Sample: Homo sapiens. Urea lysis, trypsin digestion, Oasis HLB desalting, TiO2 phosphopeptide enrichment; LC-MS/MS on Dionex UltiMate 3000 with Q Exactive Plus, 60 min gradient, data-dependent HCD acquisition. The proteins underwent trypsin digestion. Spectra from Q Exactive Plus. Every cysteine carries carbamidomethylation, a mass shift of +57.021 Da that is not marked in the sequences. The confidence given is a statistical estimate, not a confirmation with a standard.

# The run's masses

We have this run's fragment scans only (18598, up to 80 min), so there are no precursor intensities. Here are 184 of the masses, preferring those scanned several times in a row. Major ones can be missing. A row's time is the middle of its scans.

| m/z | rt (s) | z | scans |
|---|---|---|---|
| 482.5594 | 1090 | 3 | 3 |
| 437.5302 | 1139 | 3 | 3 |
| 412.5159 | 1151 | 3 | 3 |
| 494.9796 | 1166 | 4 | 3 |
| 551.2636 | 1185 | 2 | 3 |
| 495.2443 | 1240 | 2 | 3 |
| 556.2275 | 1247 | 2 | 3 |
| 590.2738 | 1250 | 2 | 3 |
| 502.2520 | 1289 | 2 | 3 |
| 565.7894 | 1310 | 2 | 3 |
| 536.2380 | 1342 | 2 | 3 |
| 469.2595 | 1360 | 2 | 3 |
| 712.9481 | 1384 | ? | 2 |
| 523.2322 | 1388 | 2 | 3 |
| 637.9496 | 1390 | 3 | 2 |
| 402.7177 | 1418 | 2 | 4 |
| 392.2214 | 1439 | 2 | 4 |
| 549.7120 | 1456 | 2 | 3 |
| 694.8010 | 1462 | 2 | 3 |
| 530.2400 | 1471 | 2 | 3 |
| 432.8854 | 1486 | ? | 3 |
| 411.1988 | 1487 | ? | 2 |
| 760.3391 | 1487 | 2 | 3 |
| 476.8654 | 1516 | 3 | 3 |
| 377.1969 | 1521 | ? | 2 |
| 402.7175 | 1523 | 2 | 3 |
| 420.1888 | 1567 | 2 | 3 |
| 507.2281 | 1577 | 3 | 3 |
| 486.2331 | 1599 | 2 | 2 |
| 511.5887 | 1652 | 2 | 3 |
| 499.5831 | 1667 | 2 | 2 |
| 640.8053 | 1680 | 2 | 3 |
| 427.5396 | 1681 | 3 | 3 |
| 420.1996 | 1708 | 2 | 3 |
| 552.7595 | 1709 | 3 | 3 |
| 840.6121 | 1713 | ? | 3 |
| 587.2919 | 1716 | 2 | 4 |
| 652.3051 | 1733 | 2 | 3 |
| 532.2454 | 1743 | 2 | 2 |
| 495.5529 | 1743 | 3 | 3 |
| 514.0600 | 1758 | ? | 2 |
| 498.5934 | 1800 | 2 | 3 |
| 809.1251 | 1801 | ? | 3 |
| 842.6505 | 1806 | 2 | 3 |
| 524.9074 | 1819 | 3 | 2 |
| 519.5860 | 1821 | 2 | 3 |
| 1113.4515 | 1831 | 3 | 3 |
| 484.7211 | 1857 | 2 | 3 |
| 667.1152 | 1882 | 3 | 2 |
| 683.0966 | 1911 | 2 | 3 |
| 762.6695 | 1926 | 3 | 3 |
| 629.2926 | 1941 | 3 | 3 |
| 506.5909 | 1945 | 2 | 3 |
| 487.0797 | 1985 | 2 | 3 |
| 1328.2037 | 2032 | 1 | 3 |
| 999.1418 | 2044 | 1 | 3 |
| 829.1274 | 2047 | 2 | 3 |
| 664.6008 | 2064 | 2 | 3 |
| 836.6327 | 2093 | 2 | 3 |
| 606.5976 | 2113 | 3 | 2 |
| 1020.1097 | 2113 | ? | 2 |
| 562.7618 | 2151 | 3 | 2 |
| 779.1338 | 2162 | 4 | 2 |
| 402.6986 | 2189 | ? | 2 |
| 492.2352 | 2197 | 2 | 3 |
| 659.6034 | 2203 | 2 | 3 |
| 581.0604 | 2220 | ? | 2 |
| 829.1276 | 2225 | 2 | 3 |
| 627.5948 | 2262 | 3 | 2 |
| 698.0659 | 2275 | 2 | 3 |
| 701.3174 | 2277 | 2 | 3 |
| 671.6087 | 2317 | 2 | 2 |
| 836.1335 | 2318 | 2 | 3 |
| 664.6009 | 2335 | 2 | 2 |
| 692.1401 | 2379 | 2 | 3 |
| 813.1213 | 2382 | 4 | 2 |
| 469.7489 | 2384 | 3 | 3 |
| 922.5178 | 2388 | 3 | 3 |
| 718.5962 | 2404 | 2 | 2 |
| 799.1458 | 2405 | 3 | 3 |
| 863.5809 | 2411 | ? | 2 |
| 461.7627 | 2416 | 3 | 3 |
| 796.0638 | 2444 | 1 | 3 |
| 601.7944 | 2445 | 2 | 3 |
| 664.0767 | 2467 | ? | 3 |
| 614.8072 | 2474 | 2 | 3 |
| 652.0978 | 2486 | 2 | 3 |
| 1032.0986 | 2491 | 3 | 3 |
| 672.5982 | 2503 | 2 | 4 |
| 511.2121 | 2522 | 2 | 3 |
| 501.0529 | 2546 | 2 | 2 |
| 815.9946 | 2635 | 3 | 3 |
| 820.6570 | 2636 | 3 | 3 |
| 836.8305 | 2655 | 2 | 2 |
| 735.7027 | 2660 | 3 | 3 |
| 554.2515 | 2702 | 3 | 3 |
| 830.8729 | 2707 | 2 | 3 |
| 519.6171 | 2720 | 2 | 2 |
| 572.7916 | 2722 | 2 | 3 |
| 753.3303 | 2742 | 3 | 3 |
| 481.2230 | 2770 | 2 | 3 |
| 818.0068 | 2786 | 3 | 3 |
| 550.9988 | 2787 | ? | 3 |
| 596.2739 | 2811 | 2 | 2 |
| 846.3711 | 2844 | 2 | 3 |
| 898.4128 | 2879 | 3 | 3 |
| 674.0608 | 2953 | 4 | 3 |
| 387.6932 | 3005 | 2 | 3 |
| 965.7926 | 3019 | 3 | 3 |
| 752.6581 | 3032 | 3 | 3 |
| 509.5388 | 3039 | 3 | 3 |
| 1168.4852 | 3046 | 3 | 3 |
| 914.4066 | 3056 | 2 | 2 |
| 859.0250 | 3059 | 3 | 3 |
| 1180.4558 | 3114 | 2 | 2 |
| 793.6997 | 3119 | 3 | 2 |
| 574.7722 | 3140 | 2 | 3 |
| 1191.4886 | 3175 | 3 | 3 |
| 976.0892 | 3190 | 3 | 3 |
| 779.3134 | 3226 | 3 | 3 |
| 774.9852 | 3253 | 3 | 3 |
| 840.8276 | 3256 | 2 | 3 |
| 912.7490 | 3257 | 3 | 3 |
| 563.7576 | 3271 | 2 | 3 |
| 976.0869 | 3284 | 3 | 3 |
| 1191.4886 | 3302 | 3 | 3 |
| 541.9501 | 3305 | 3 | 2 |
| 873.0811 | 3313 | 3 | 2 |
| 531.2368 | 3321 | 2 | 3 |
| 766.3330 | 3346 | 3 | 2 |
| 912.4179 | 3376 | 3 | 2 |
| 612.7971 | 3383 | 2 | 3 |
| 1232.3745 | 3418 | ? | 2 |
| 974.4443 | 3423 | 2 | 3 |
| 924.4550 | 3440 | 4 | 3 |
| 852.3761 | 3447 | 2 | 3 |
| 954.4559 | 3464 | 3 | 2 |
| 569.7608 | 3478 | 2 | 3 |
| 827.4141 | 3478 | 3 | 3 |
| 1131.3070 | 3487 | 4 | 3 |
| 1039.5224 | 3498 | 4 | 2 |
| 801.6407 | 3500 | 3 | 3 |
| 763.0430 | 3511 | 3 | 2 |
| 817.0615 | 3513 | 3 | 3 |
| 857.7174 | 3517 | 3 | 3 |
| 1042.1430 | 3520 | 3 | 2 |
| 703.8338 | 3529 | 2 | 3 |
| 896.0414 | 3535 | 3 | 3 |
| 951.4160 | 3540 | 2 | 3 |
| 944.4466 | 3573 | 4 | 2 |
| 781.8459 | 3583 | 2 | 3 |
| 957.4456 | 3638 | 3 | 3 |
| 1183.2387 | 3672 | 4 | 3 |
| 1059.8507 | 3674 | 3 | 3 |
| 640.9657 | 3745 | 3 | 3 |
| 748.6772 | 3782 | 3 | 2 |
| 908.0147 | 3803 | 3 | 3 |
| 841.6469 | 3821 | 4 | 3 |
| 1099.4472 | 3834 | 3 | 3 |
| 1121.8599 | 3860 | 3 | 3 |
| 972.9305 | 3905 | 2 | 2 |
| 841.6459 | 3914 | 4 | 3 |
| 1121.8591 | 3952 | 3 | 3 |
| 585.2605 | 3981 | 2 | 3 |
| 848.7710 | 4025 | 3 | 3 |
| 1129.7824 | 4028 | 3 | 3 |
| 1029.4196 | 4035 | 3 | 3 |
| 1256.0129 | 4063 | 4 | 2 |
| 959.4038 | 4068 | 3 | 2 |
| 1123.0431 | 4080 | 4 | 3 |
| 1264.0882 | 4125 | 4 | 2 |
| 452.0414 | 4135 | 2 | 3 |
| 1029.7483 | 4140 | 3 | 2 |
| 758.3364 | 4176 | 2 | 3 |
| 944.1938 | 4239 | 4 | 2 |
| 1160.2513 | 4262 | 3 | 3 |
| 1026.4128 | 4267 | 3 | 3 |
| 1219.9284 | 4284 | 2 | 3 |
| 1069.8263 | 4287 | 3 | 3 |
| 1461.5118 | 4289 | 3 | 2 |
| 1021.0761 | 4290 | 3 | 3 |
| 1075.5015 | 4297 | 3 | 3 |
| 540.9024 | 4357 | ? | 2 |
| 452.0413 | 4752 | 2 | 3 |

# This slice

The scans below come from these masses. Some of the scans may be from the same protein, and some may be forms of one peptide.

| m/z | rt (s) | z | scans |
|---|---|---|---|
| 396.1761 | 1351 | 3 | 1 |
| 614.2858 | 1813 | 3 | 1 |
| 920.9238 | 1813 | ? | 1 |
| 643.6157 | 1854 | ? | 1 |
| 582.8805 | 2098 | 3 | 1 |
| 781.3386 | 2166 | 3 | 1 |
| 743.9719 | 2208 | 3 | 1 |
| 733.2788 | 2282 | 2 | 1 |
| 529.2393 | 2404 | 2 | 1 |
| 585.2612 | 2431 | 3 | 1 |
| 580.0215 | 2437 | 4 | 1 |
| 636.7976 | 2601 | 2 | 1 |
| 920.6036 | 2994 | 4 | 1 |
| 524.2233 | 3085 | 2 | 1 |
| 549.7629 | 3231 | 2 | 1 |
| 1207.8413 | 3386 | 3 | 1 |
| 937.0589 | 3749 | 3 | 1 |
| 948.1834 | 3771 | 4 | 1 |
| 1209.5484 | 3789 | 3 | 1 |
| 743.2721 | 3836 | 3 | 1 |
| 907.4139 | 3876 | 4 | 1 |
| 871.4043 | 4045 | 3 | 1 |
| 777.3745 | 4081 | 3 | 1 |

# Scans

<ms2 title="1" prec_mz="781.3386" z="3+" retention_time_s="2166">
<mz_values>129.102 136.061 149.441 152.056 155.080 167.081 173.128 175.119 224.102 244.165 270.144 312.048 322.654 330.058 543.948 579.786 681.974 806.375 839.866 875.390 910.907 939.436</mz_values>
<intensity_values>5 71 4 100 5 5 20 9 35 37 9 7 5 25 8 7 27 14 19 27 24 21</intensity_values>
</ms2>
Fragment matches:
244.165	y2+
875.390	y18++
910.907	y19++
173.128	a2+
839.866	y17++
270.144	b3-H3PO4+
579.786	y11++
129.102	y1-H2O+
Interpretation: SLS[Phospho]PGAASSSSGDGDGKEGLEEPK
Match probability: 70%
Other contenders: S[Phospho]LSPGAASSSSGDGDGKEGLEEPK (20%)
Too few site-determining ions to place the modification firmly.
Protein: Zinc finger protein AEBP2 (AEBP2, Q6ZN18)

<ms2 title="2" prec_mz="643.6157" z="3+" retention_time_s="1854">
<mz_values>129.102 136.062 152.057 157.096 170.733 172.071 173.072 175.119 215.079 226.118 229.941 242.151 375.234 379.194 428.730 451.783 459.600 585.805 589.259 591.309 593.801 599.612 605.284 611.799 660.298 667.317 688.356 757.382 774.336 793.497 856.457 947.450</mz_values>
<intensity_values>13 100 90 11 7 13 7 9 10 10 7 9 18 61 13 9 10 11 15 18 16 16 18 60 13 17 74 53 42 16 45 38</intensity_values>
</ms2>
Fragment matches:
688.356	y6+
379.194	y7-H3PO4++
757.382	y7-H3PO4+
856.457	y8-H3PO4+
774.336	b7+
375.234	y3+
591.309	y5+
589.259	b5+
660.298	b6+
428.730	y8-H3PO4++
175.119	y1+
Interpretation: ERESSANNSVS[Phospho]PSESLR
Match probability: 99%
Protein: Transducin-like enhancer protein 3 (TLE3, Q04726)

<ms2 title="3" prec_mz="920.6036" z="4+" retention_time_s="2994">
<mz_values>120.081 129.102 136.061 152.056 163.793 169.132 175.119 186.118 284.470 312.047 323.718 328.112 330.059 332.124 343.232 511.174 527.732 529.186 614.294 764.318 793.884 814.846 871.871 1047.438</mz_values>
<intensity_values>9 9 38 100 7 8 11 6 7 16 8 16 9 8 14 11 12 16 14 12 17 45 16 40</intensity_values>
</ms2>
Fragment matches:
814.846	y15++
529.186	b5+
328.112	b3+
614.294	y5+
527.732	y9++
764.318	y14++
511.174	b5-H2O+
175.119	y1+
Interpretation: DPDSNPYS[Phospho]LLDNTES[Phospho]DQTADTDASESHHSTNR
Match probability: 15%
Other contenders: DPDSNPY[Phospho]SLLDNTES[Phospho]DQTADTDASESHHSTNR (10%); DPDSNPYS[Phospho]LLDNT[Phospho]ESDQTADTDASESHHSTNR (10%); DPDSNPY[Phospho]S[Phospho]LLDNTESDQTADTDASESHHSTNR (5%)
Too few site-determining ions to place the modification firmly.
Protein: RNA-binding protein FXR1 (FXR1, P51114), if the peptide is right

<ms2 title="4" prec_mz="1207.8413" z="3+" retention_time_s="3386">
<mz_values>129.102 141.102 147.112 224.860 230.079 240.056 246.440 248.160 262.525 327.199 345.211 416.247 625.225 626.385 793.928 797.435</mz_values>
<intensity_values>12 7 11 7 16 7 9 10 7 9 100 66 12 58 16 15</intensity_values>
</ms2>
Fragment matches:
345.211	y3+
416.247	y4+
626.385	y6+
129.102	y1-H2O+
625.225	b5+
147.112	y1+
248.160	y2+
327.199	y3-H2O+
Interpretation: YM[Oxidation]AENPTAGVVQEEEEDNLEYDS[Phospho]DGNPIAPTK
Match probability: 40%
Other contenders: YM[Oxidation]AENPT[Phospho]AGVVQEEEEDNLEYDSDGNPIAPTK (15%)
Too few site-determining ions to place the modification firmly.
Protein: ATP-dependent RNA helicase DDX42 (DDX42, Q86XP3), if the peptide is right

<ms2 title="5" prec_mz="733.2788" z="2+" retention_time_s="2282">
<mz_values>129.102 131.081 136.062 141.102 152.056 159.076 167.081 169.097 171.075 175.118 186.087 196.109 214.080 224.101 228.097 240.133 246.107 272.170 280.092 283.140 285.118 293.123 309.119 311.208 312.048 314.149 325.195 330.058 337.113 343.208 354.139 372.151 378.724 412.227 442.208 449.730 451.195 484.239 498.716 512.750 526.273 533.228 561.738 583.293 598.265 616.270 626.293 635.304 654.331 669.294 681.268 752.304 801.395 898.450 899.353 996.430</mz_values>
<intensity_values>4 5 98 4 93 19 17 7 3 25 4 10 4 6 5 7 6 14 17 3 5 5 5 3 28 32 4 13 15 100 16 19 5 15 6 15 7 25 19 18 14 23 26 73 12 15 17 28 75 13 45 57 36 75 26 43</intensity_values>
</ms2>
Fragment matches:
343.208	y3+
898.450	y9-H3PO4+
654.331	y7-H3PO4+
583.293	y6-H3PO4+
752.304	y7+
681.268	y6+
996.430	y9+
801.395	y8-H3PO4+
561.738	y11-H3PO4++
175.118	y1+
533.228	y10-H3PO4++
498.716	y9++
159.076	b2+
372.151	b5-H3PO4+
616.270	b7-H3PO4+
412.227	y4-H3PO4+
449.730	y9-H3PO4++
526.273	y5-H3PO4+
169.097	PA internal
246.107	b3+
131.081	a2+
285.118	b4-H2O+
228.097	b3-H2O+
141.102	PA-CO internal
325.195	y3-H2O+
Interpretation: TGSGS[Phospho]PFAGNS[Phospho]PAR
Match probability: 99%
Protein: Zinc finger CCCH domain-containing protein 4 (ZC3H4, Q9UPT8)

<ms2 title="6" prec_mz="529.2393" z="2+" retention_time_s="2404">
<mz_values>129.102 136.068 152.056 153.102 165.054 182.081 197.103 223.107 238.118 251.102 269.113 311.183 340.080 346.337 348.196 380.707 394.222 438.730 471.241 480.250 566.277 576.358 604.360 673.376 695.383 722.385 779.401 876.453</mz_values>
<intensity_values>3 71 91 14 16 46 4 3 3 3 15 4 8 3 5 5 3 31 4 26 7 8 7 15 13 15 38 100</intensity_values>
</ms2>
Fragment matches:
876.453	y8+
182.081	y1+
779.401	y7+
438.730	y8++
480.250	p-H3PO4++
269.113	y2+
722.385	y6+
566.277	y5+
604.360	b6-H3PO4+
311.183	PGR internal
238.118	b3-H3PO4+
251.102	y2-H2O+
394.222	b4-H3PO4+
Interpretation: T[Phospho]PGRPLSSY
Match probability: 99%
Protein: Dual specificity mitogen-activated protein kinase kinase 1 (MAP2K1, Q02750)

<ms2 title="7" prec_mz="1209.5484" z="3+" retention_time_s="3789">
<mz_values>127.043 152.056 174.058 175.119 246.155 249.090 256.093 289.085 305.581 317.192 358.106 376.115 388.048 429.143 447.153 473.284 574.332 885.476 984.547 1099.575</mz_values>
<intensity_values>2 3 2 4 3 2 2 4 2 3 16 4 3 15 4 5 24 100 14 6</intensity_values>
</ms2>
Fragment matches:
885.476	y9+
574.332	y6+
358.106	b3-H2O+
429.143	b4-H2O+
984.547	y10+
1099.575	y11+
473.284	y5+
447.153	b4+
175.119	y1+
376.115	b3+
289.085	b2+
317.192	y3+
246.155	y2+
174.058	b1+
249.090	M[Oxidation]T internal
Interpretation: [Acetyl]-MDSAGQDINLNS[Phospho]PNKGLLSDSM[Oxidation]TDVPVDTGVAAR
Match probability: 50%
Other contenders: [Acetyl]-MDSAGQDINLNSPNKGLLSDS[Phospho]M[Oxidation]TDVPVDTGVAAR (15%); [Acetyl]-MDSAGQDINLNSPNKGLLS[Phospho]DSM[Oxidation]TDVPVDTGVAAR (15%)
Too few site-determining ions to place the modification firmly.
Protein: Tumor protein D54 (TPD52L2, O43399)

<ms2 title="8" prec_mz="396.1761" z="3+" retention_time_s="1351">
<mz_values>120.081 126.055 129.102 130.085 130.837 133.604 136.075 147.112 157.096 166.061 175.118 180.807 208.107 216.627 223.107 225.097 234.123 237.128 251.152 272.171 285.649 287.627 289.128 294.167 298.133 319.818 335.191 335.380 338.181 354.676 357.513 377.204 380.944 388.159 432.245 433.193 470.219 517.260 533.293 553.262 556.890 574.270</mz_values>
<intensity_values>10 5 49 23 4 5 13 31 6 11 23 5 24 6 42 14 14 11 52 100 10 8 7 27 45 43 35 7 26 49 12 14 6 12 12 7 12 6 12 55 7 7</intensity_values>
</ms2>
Fragment matches:
251.152	b2+
129.102	y1-H2O+
335.191	y3+
147.112	y1+
338.181	b3+
130.085	y1-NH3+
136.075	immonium Y
388.159	HSY internal
432.245	y4+
216.627	y4++
Interpretation: LHSYSS[Phospho]PSTK
Match probability: 55%
Other contenders: LHSYS[Phospho]SPSTK (30%); LHSY[Phospho]SSPSTK (10%)
Too few site-determining ions to place the modification firmly.
Protein: RNA-binding protein 15 (RBM15, Q96T37)

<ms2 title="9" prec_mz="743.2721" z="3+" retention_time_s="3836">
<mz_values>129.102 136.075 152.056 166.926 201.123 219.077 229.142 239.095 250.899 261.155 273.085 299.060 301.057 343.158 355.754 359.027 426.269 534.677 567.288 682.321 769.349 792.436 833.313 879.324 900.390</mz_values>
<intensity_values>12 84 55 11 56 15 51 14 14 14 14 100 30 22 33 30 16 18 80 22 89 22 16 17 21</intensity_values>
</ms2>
Fragment matches:
769.349	y7+
136.075	immonium Y
567.288	y5+
682.321	y6+
900.390	y8+
879.324	b8-H2O+
219.077	b2+
Interpretation: SMGYDDLDY[Phospho]GMMSDYGTAR
Match probability: 40%
Other contenders: S[Phospho]MGYDDLDYGMMSDYGTAR (30%); SMGY[Phospho]DDLDYGMMSDYGTAR (20%)
Too few site-determining ions to place the modification firmly.
Protein: Catenin delta-1 (CTNND1, O60716)

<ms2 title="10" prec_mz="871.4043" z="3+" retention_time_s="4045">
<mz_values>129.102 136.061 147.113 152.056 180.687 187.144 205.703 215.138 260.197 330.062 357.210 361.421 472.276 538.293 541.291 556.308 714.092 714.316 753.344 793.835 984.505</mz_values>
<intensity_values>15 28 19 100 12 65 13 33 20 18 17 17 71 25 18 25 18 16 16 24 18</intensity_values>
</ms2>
Fragment matches:
472.276	y4+
187.144	a2+
215.138	b2+
538.293	b6-H2O+
556.308	b6+
260.197	y2+
147.113	y1+
984.505	y9-H3PO4+
357.210	y3-H2O+
129.102	y1-H2O+
Interpretation: TLAGNVIADLSDSSADSENLS[Phospho]PDIK
Match probability: 85%
Protein: NEDD4-binding protein 1 (N4BP1, O75113)

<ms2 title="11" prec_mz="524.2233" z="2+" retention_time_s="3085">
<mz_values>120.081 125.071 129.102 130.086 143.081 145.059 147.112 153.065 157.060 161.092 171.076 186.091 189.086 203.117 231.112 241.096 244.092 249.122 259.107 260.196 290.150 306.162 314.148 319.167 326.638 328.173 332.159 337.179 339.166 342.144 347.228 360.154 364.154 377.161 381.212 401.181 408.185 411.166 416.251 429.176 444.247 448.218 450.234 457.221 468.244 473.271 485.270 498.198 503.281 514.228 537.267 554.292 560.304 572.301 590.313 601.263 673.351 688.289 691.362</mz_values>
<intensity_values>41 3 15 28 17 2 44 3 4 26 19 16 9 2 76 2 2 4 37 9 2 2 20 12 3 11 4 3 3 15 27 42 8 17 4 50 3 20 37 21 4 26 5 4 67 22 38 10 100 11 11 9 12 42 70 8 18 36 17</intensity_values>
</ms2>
Fragment matches:
503.281	y5-H3PO4+
231.112	a2+
590.313	y6-H3PO4+
147.112	y1+
360.154	b3+
120.081	immonium F
259.107	b2+
416.251	y4-H3PO4+
688.289	y6+
130.086	y1-NH3+
347.228	y3+
161.092	TS-CO internal
429.176	b4-H2O+
171.076	TS-H2O internal
691.362	y7-H3PO4+
342.144	b3-H2O+
129.102	y1-H2O+
514.228	y4+
260.196	y2+
189.086	TS internal
601.263	y5+
249.122	FT internal
332.159	a3+
241.096	b2-H2O+
Interpretation: [Gln->pyro-Glu]-QFTSSS[Phospho]SIK
Match probability: 95%
Protein: Keratin, type I cytoskeletal 17 (KRT17, Q04695) (or a close relative), a common contaminant

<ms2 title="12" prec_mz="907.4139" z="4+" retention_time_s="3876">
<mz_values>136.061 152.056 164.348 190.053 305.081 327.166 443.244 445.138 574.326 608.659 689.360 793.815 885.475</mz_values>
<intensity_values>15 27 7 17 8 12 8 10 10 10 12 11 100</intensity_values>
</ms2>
Fragment matches:
885.475	y9+
190.053	b1+
689.360	y7+
574.326	y6+
445.138	b4-H2O+
305.081	b2+
443.244	y9++
Interpretation: [Acetyl]-M[Oxidation]DSAGQDINLNS[Phospho]PNKGLLSDSMTDVPVDTGVAAR
Match probability: 25%
Other contenders: [Acetyl]-M[Oxidation]DS[Phospho]AGQDINLNSPNKGLLSDSMTDVPVDTGVAAR (20%); [Acetyl]-M[Oxidation]DSAGQDINLNSPNKGLLSDS[Phospho]MTDVPVDTGVAAR (5%); [Acetyl]-M[Oxidation]DSAGQDINLNSPNKGLLS[Phospho]DSMTDVPVDTGVAAR (5%)
Too few site-determining ions to place the modification firmly.
Protein: Tumor protein D54 (TPD52L2, O43399), if the peptide is right

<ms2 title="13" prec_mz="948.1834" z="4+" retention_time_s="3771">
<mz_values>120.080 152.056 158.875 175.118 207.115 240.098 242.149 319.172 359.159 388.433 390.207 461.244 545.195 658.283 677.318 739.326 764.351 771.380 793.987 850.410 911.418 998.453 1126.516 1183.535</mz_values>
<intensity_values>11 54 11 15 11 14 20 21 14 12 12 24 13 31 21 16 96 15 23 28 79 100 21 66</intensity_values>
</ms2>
Fragment matches:
998.453	y10+
764.351	y8+
911.418	y9+
1183.535	y12+
658.283	PMDSNL internal
461.244	y5+
1126.516	y11+
319.172	y3+
677.318	y7+
242.149	IQ internal
175.118	y1+
359.159	b4-H3PO4+
390.207	y4+
120.080	immonium F
Interpretation: STST[Phospho]PNVHMVSTTAPMDSNLIQLTGQSFSTDAAGSR
Match probability: 30%
Other contenders: S[Phospho]TSTPNVHMVSTTAPMDSNLIQLTGQSFSTDAAGSR (15%); STS[Phospho]TPNVHMVSTTAPMDSNLIQLTGQSFSTDAAGSR (15%); STSTPNVHMVS[Phospho]TTAPMDSNLIQLTGQSFSTDAAGSR (10%)
Too few site-determining ions to place the modification firmly.
Protein: Serine/threonine-protein kinase A-Raf (ARAF, P10398), if the peptide is right

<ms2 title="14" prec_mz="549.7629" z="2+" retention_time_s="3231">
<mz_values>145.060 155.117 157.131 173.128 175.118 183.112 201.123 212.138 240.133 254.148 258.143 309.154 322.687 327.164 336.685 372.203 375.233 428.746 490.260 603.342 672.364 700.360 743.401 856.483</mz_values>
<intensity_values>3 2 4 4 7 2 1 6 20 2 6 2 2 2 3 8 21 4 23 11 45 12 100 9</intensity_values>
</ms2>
Fragment matches:
743.401	y7-H3PO4+
672.364	y6-H3PO4+
490.260	y4+
375.233	y3+
240.133	b3-H2O+
603.342	y5+
856.483	y8-H3PO4+
372.203	y7-H3PO4++
175.118	y1+
258.143	b3+
173.128	SL-CO internal
428.746	y8-H3PO4++
336.685	y6-H3PO4++
145.060	b2+
183.112	SL-H2O internal
201.123	SL internal
Interpretation: GSLAS[Phospho]LDSLR
Match probability: 99%
Protein: Catenin delta-1 (CTNND1, O60716)

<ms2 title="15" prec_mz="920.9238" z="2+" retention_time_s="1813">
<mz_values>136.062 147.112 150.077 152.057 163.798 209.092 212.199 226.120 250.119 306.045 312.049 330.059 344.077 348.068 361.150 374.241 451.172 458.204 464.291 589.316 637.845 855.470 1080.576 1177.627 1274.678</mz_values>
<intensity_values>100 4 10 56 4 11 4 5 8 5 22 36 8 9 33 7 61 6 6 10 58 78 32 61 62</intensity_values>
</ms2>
Fragment matches:
855.470	y7+
1274.678	y11+
1177.627	y10+
637.845	y11++
1080.576	y9+
209.092	b2-NH3+
589.316	y10++
374.241	y3+
226.120	b2+
147.112	y1+
Interpretation: QPCT[Phospho]PPPQPQQQQVK
Match probability: 99%
Protein: Cornifin-A (SPRR1A, P35321)

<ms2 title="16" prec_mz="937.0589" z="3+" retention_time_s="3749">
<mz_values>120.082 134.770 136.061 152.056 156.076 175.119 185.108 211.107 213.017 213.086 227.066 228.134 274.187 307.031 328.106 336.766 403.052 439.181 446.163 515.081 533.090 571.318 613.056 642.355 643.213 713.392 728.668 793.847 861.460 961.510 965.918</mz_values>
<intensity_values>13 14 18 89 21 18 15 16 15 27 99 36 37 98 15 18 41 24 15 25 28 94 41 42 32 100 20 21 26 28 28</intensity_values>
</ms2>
Fragment matches:
713.392	y7+
571.318	y5+
642.355	y6+
274.187	y2+
228.134	b2+
961.510	y9+
439.181	PDPE internal
175.119	y1+
211.107	b2-NH3+
120.082	immonium F
Interpretation: NLDPDPEPPS[Phospho]PDS[Phospho]PTETFAAPAEVR
Match probability: 60%
Other contenders: NLDPDPEPPS[Phospho]PDSPT[Phospho]ETFAAPAEVR (15%); NLDPDPEPPSPDS[Phospho]PT[Phospho]ETFAAPAEVR (10%)
Too few site-determining ions to place the modification firmly.
Protein: Spindlin interactor and repressor of chromatin-binding protein (SPINDOC, Q9BUA3)

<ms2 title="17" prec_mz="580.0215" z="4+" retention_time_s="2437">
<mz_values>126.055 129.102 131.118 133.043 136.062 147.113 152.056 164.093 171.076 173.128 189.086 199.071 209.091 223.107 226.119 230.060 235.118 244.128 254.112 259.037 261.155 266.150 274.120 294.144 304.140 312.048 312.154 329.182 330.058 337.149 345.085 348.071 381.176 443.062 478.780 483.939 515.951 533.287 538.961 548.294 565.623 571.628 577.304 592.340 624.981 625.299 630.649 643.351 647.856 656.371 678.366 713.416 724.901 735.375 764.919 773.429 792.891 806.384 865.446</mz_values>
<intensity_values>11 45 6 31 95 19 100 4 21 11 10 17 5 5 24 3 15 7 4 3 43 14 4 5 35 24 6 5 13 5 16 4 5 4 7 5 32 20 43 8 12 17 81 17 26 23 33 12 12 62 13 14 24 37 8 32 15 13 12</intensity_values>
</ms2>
Fragment matches:
656.371	y11++
129.102	y1-H2O+
261.155	y2+
773.429	y13++
515.951	y13+++
133.043	immonium C(cam)
724.901	y12++
147.113	y1+
199.071	b2-H2O+
571.628	y14+++
592.340	y10++
713.416	y6+
865.446	y15-H3PO4++
647.856	y11-NH3++
189.086	a2+
764.919	y13-NH3++
478.780	y8++
244.128	y2-NH3+
312.154	b3-H2O+
443.062	CDS[Phospho] internal
Interpretation: ESLCDS[Phospho]PHQNLSRPLLENK
Match probability: 80%
Other contenders: ES[Phospho]LCDSPHQNLSRPLLENK (20%)
Too few site-determining ions to place the modification firmly.
Protein: U2 snRNP-associated SURP motif-containing protein (U2SURP, O15042)

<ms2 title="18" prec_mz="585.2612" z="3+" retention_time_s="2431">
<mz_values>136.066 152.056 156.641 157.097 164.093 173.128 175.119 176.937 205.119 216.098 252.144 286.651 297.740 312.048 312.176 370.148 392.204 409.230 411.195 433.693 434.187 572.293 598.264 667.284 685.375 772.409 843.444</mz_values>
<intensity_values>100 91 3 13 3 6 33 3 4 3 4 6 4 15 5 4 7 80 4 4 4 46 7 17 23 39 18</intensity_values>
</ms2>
Fragment matches:
409.230	y3+
572.293	y4+
772.409	y6+
175.119	y1+
685.375	y5+
843.444	y7+
598.264	b5-H3PO4+
392.204	y3-NH3+
286.651	y4++
312.176	y2+
370.148	b3-H3PO4+
205.119	y3++
216.098	SQ internal
Interpretation: S[Phospho]YHDLSQASLYPHR
Match probability: 90%
Other contenders: SYHDLS[Phospho]QASLYPHR (5%)
Too few site-determining ions to place the modification firmly.
Protein: Tyrosine-protein phosphatase non-receptor type 13 (PTPN13, Q12923)

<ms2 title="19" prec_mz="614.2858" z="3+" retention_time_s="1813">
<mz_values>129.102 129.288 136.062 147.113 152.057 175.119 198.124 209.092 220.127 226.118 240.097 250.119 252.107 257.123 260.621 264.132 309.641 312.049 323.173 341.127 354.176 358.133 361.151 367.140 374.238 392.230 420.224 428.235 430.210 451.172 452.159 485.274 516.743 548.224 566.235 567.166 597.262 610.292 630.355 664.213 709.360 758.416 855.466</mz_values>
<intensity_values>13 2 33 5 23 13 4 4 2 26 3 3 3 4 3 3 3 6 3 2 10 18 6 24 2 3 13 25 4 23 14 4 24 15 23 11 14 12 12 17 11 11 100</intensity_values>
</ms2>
The same neutral mass as scan 15, in a different charge state and at about the same time. The peaks in common include that scan's b2+, y1+, y3+ and y7+.
Fragment matches:
855.466	y7+
226.118	b2+
428.235	y7++
566.235	b5-H3PO4+
664.213	b5+
420.224	PPPQ internal
129.102	y1-H2O+
630.355	y5+
610.292	PQQQQ internal
709.360	PQQQQV internal
758.416	y6+
567.166	b4+
354.176	QPQ internal
147.113	y1+
257.123	QQ internal
198.124	a2+
485.274	y4-NH3+
209.092	b2-NH3+
323.173	PPQ internal
374.238	y3+
Interpretation: QPCT[Phospho]PPPQPQQQQVK
Match probability: 99%
Protein: Cornifin-A (SPRR1A, P35321)

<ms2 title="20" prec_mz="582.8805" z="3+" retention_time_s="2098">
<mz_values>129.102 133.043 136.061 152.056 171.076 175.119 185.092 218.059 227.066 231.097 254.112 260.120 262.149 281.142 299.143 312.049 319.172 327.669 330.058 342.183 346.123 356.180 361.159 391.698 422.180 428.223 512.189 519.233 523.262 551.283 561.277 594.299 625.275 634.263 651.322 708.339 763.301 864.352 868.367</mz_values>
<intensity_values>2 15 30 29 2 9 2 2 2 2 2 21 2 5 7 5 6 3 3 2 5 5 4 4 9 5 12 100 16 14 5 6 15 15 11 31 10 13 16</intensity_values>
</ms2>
Fragment matches:
519.233	y4+
260.120	y4++
625.275	b6-H3PO4+
133.043	immonium C(cam)
634.263	y5+
864.352	y7+
512.189	b5-H3PO4+
763.301	y6+
175.119	y1+
422.180	y3+
346.123	TED internal
231.097	TE internal
262.149	y2+
Interpretation: GS[Phospho]HTM[Oxidation]LCTEDPCSR
Match probability: 55%
Other contenders: GSHT[Phospho]M[Oxidation]LCTEDPCSR (45%)
Too few site-determining ions to place the modification firmly.
Protein: Desmoglein-3 (DSG3, P32926)

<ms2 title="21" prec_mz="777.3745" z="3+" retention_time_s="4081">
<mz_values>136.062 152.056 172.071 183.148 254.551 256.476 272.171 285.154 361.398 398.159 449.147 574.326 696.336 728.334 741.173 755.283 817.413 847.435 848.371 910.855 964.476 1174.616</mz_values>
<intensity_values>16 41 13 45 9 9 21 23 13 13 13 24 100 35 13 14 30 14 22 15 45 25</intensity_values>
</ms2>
Fragment matches:
964.476	y9+
817.413	y8+
1174.616	y11+
574.326	y5+
848.371	b9-H3PO4+
847.435	y17-NH3++
Interpretation: EPES[Phospho]PPASAPIPLFGADTIGQR
Match probability: 45%
Other contenders: EPESPPAS[Phospho]APIPLFGADTIGQR (15%)
Too few site-determining ions to place the modification firmly.
Protein: Tetratricopeptide repeat protein 28 (TTC28, Q96AY4), if the peptide is right

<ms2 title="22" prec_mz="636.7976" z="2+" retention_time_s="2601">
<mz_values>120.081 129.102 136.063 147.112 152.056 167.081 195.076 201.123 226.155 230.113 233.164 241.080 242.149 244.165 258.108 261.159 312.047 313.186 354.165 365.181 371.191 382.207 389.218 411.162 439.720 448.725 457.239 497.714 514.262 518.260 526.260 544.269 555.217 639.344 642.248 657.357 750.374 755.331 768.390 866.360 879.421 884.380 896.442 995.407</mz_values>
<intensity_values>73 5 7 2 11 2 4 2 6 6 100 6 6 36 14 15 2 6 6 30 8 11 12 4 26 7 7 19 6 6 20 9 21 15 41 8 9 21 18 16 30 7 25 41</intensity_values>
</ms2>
Fragment matches:
233.164	a2+
120.081	immonium F
642.248	y6+
995.407	y9-NH3+
244.165	y2+
755.331	y7+
555.217	y5+
497.714	y9-H2O++
866.360	y8-H2O+
261.159	b2+
258.108	QE internal
389.218	b3+
544.269	y6-H3PO4+
657.357	y7-H3PO4+
371.191	IQE internal
457.239	y5-H3PO4+
884.380	y8+
230.113	QE-CO internal
242.149	IQ internal
313.186	y3-H3PO4+
226.155	y2-H2O+
518.260	b4+
129.102	y1-H2O+
411.162	y3+
201.123	LS internal
147.112	y1+
Interpretation: FIQELSGSS[Phospho]PK
Match probability: 99%
Protein: Transcription factor AP-4 (TFAP4, Q01664)

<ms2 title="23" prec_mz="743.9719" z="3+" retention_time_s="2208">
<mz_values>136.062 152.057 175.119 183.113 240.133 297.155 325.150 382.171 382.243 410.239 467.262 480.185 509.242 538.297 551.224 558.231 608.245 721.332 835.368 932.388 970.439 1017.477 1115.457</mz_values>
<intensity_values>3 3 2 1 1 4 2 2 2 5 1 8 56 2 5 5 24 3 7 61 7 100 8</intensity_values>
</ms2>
Fragment matches:
1115.457	b9+
558.231	b9++
175.119	y1+
Interpretation: KDLY[Phospho]EAIDSEGHSY[Phospho]MRR
Match probability: 15%
Other contenders: KDLY[Phospho]EAIDSEGHS[Phospho]YMRR (15%); KDLYEAIDS[Phospho]EGHSY[Phospho]MRR (10%); KDLYEAIDS[Phospho]EGHS[Phospho]YMRR (10%)
Too few site-determining ions to place the modification firmly.
Protein: Small integral membrane protein 8 (SMIM8, Q96KF7), if the peptide is right

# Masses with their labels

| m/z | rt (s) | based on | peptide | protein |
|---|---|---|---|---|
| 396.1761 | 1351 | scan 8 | LHSYSS[Phospho]PSTK (site uncertain) | RBM15 |
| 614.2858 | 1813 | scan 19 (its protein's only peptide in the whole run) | QPCT[Phospho]PPPQPQQQQVK | SPRR1A (rests on one peptide) |
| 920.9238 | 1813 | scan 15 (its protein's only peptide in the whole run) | QPCT[Phospho]PPPQPQQQQVK | SPRR1A (rests on one peptide) |
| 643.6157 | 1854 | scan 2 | ERESSANNSVS[Phospho]PSESLR | TLE3 |
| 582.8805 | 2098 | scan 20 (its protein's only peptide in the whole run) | GS[Phospho]HTM[Oxidation]LCTEDPCSR (site uncertain) | DSG3 (rests on one peptide) |
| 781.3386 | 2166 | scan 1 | SLS[Phospho]PGAASSSSGDGDGKEGLEEPK (site uncertain) | AEBP2 |
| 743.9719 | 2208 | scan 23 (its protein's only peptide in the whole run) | KDLY[Phospho]EAIDSEGHSY[Phospho]MRR (only a guess) | SMIM8, if the peptide is right (rests on one peptide) |
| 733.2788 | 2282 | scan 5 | TGSGS[Phospho]PFAGNS[Phospho]PAR | ZC3H4 |
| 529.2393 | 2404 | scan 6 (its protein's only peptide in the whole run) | T[Phospho]PGRPLSSY | MAP2K1 (rests on one peptide) |
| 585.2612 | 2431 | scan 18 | S[Phospho]YHDLSQASLYPHR (site uncertain) | PTPN13 |
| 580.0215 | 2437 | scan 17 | ESLCDS[Phospho]PHQNLSRPLLENK (site uncertain) | U2SURP |
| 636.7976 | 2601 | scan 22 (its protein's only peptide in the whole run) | FIQELSGSS[Phospho]PK | TFAP4 (rests on one peptide) |
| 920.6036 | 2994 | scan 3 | DPDSNPYS[Phospho]LLDNTES[Phospho]DQTADTDASESHHSTNR (only a guess) | FXR1, if the peptide is right |
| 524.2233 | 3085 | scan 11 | [Gln->pyro-Glu]-QFTSSS[Phospho]SIK | KRT17 (or a close relative), a contaminant |
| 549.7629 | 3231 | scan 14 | GSLAS[Phospho]LDSLR | CTNND1 |
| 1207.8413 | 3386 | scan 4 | YM[Oxidation]AENPTAGVVQEEEEDNLEYDS[Phospho]DGNPIAPTK (only a guess) | DDX42, if the peptide is right |
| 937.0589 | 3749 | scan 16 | NLDPDPEPPS[Phospho]PDS[Phospho]PTETFAAPAEVR (site uncertain) | SPINDOC |
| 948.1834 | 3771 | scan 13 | STST[Phospho]PNVHMVSTTAPMDSNLIQLTGQSFSTDAAGSR (only a guess) | ARAF, if the peptide is right |
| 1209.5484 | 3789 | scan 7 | [Acetyl]-MDSAGQDINLNS[Phospho]PNKGLLSDSM[Oxidation]TDVPVDTGVAAR (site uncertain) | TPD52L2 |
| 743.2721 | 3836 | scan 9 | SMGYDDLDY[Phospho]GMMSDYGTAR (site uncertain) | CTNND1 |
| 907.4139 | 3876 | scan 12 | [Acetyl]-M[Oxidation]DSAGQDINLNS[Phospho]PNKGLLSDSMTDVPVDTGVAAR (only a guess) | TPD52L2, if the peptide is right |
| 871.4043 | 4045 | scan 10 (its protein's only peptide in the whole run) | TLAGNVIADLSDSSADSENLS[Phospho]PDIK | N4BP1 (rests on one peptide) |
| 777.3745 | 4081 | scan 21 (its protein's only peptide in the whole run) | EPES[Phospho]PPASAPIPLFGADTIGQR (only a guess) | TTC28, if the peptide is right (rests on one peptide) |

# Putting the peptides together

- Scans 9 and 14: 2 peptides of Catenin delta-1 (CTNND1, O60716). These scans cover residues 288-306 and 345-354 of its 968 residues.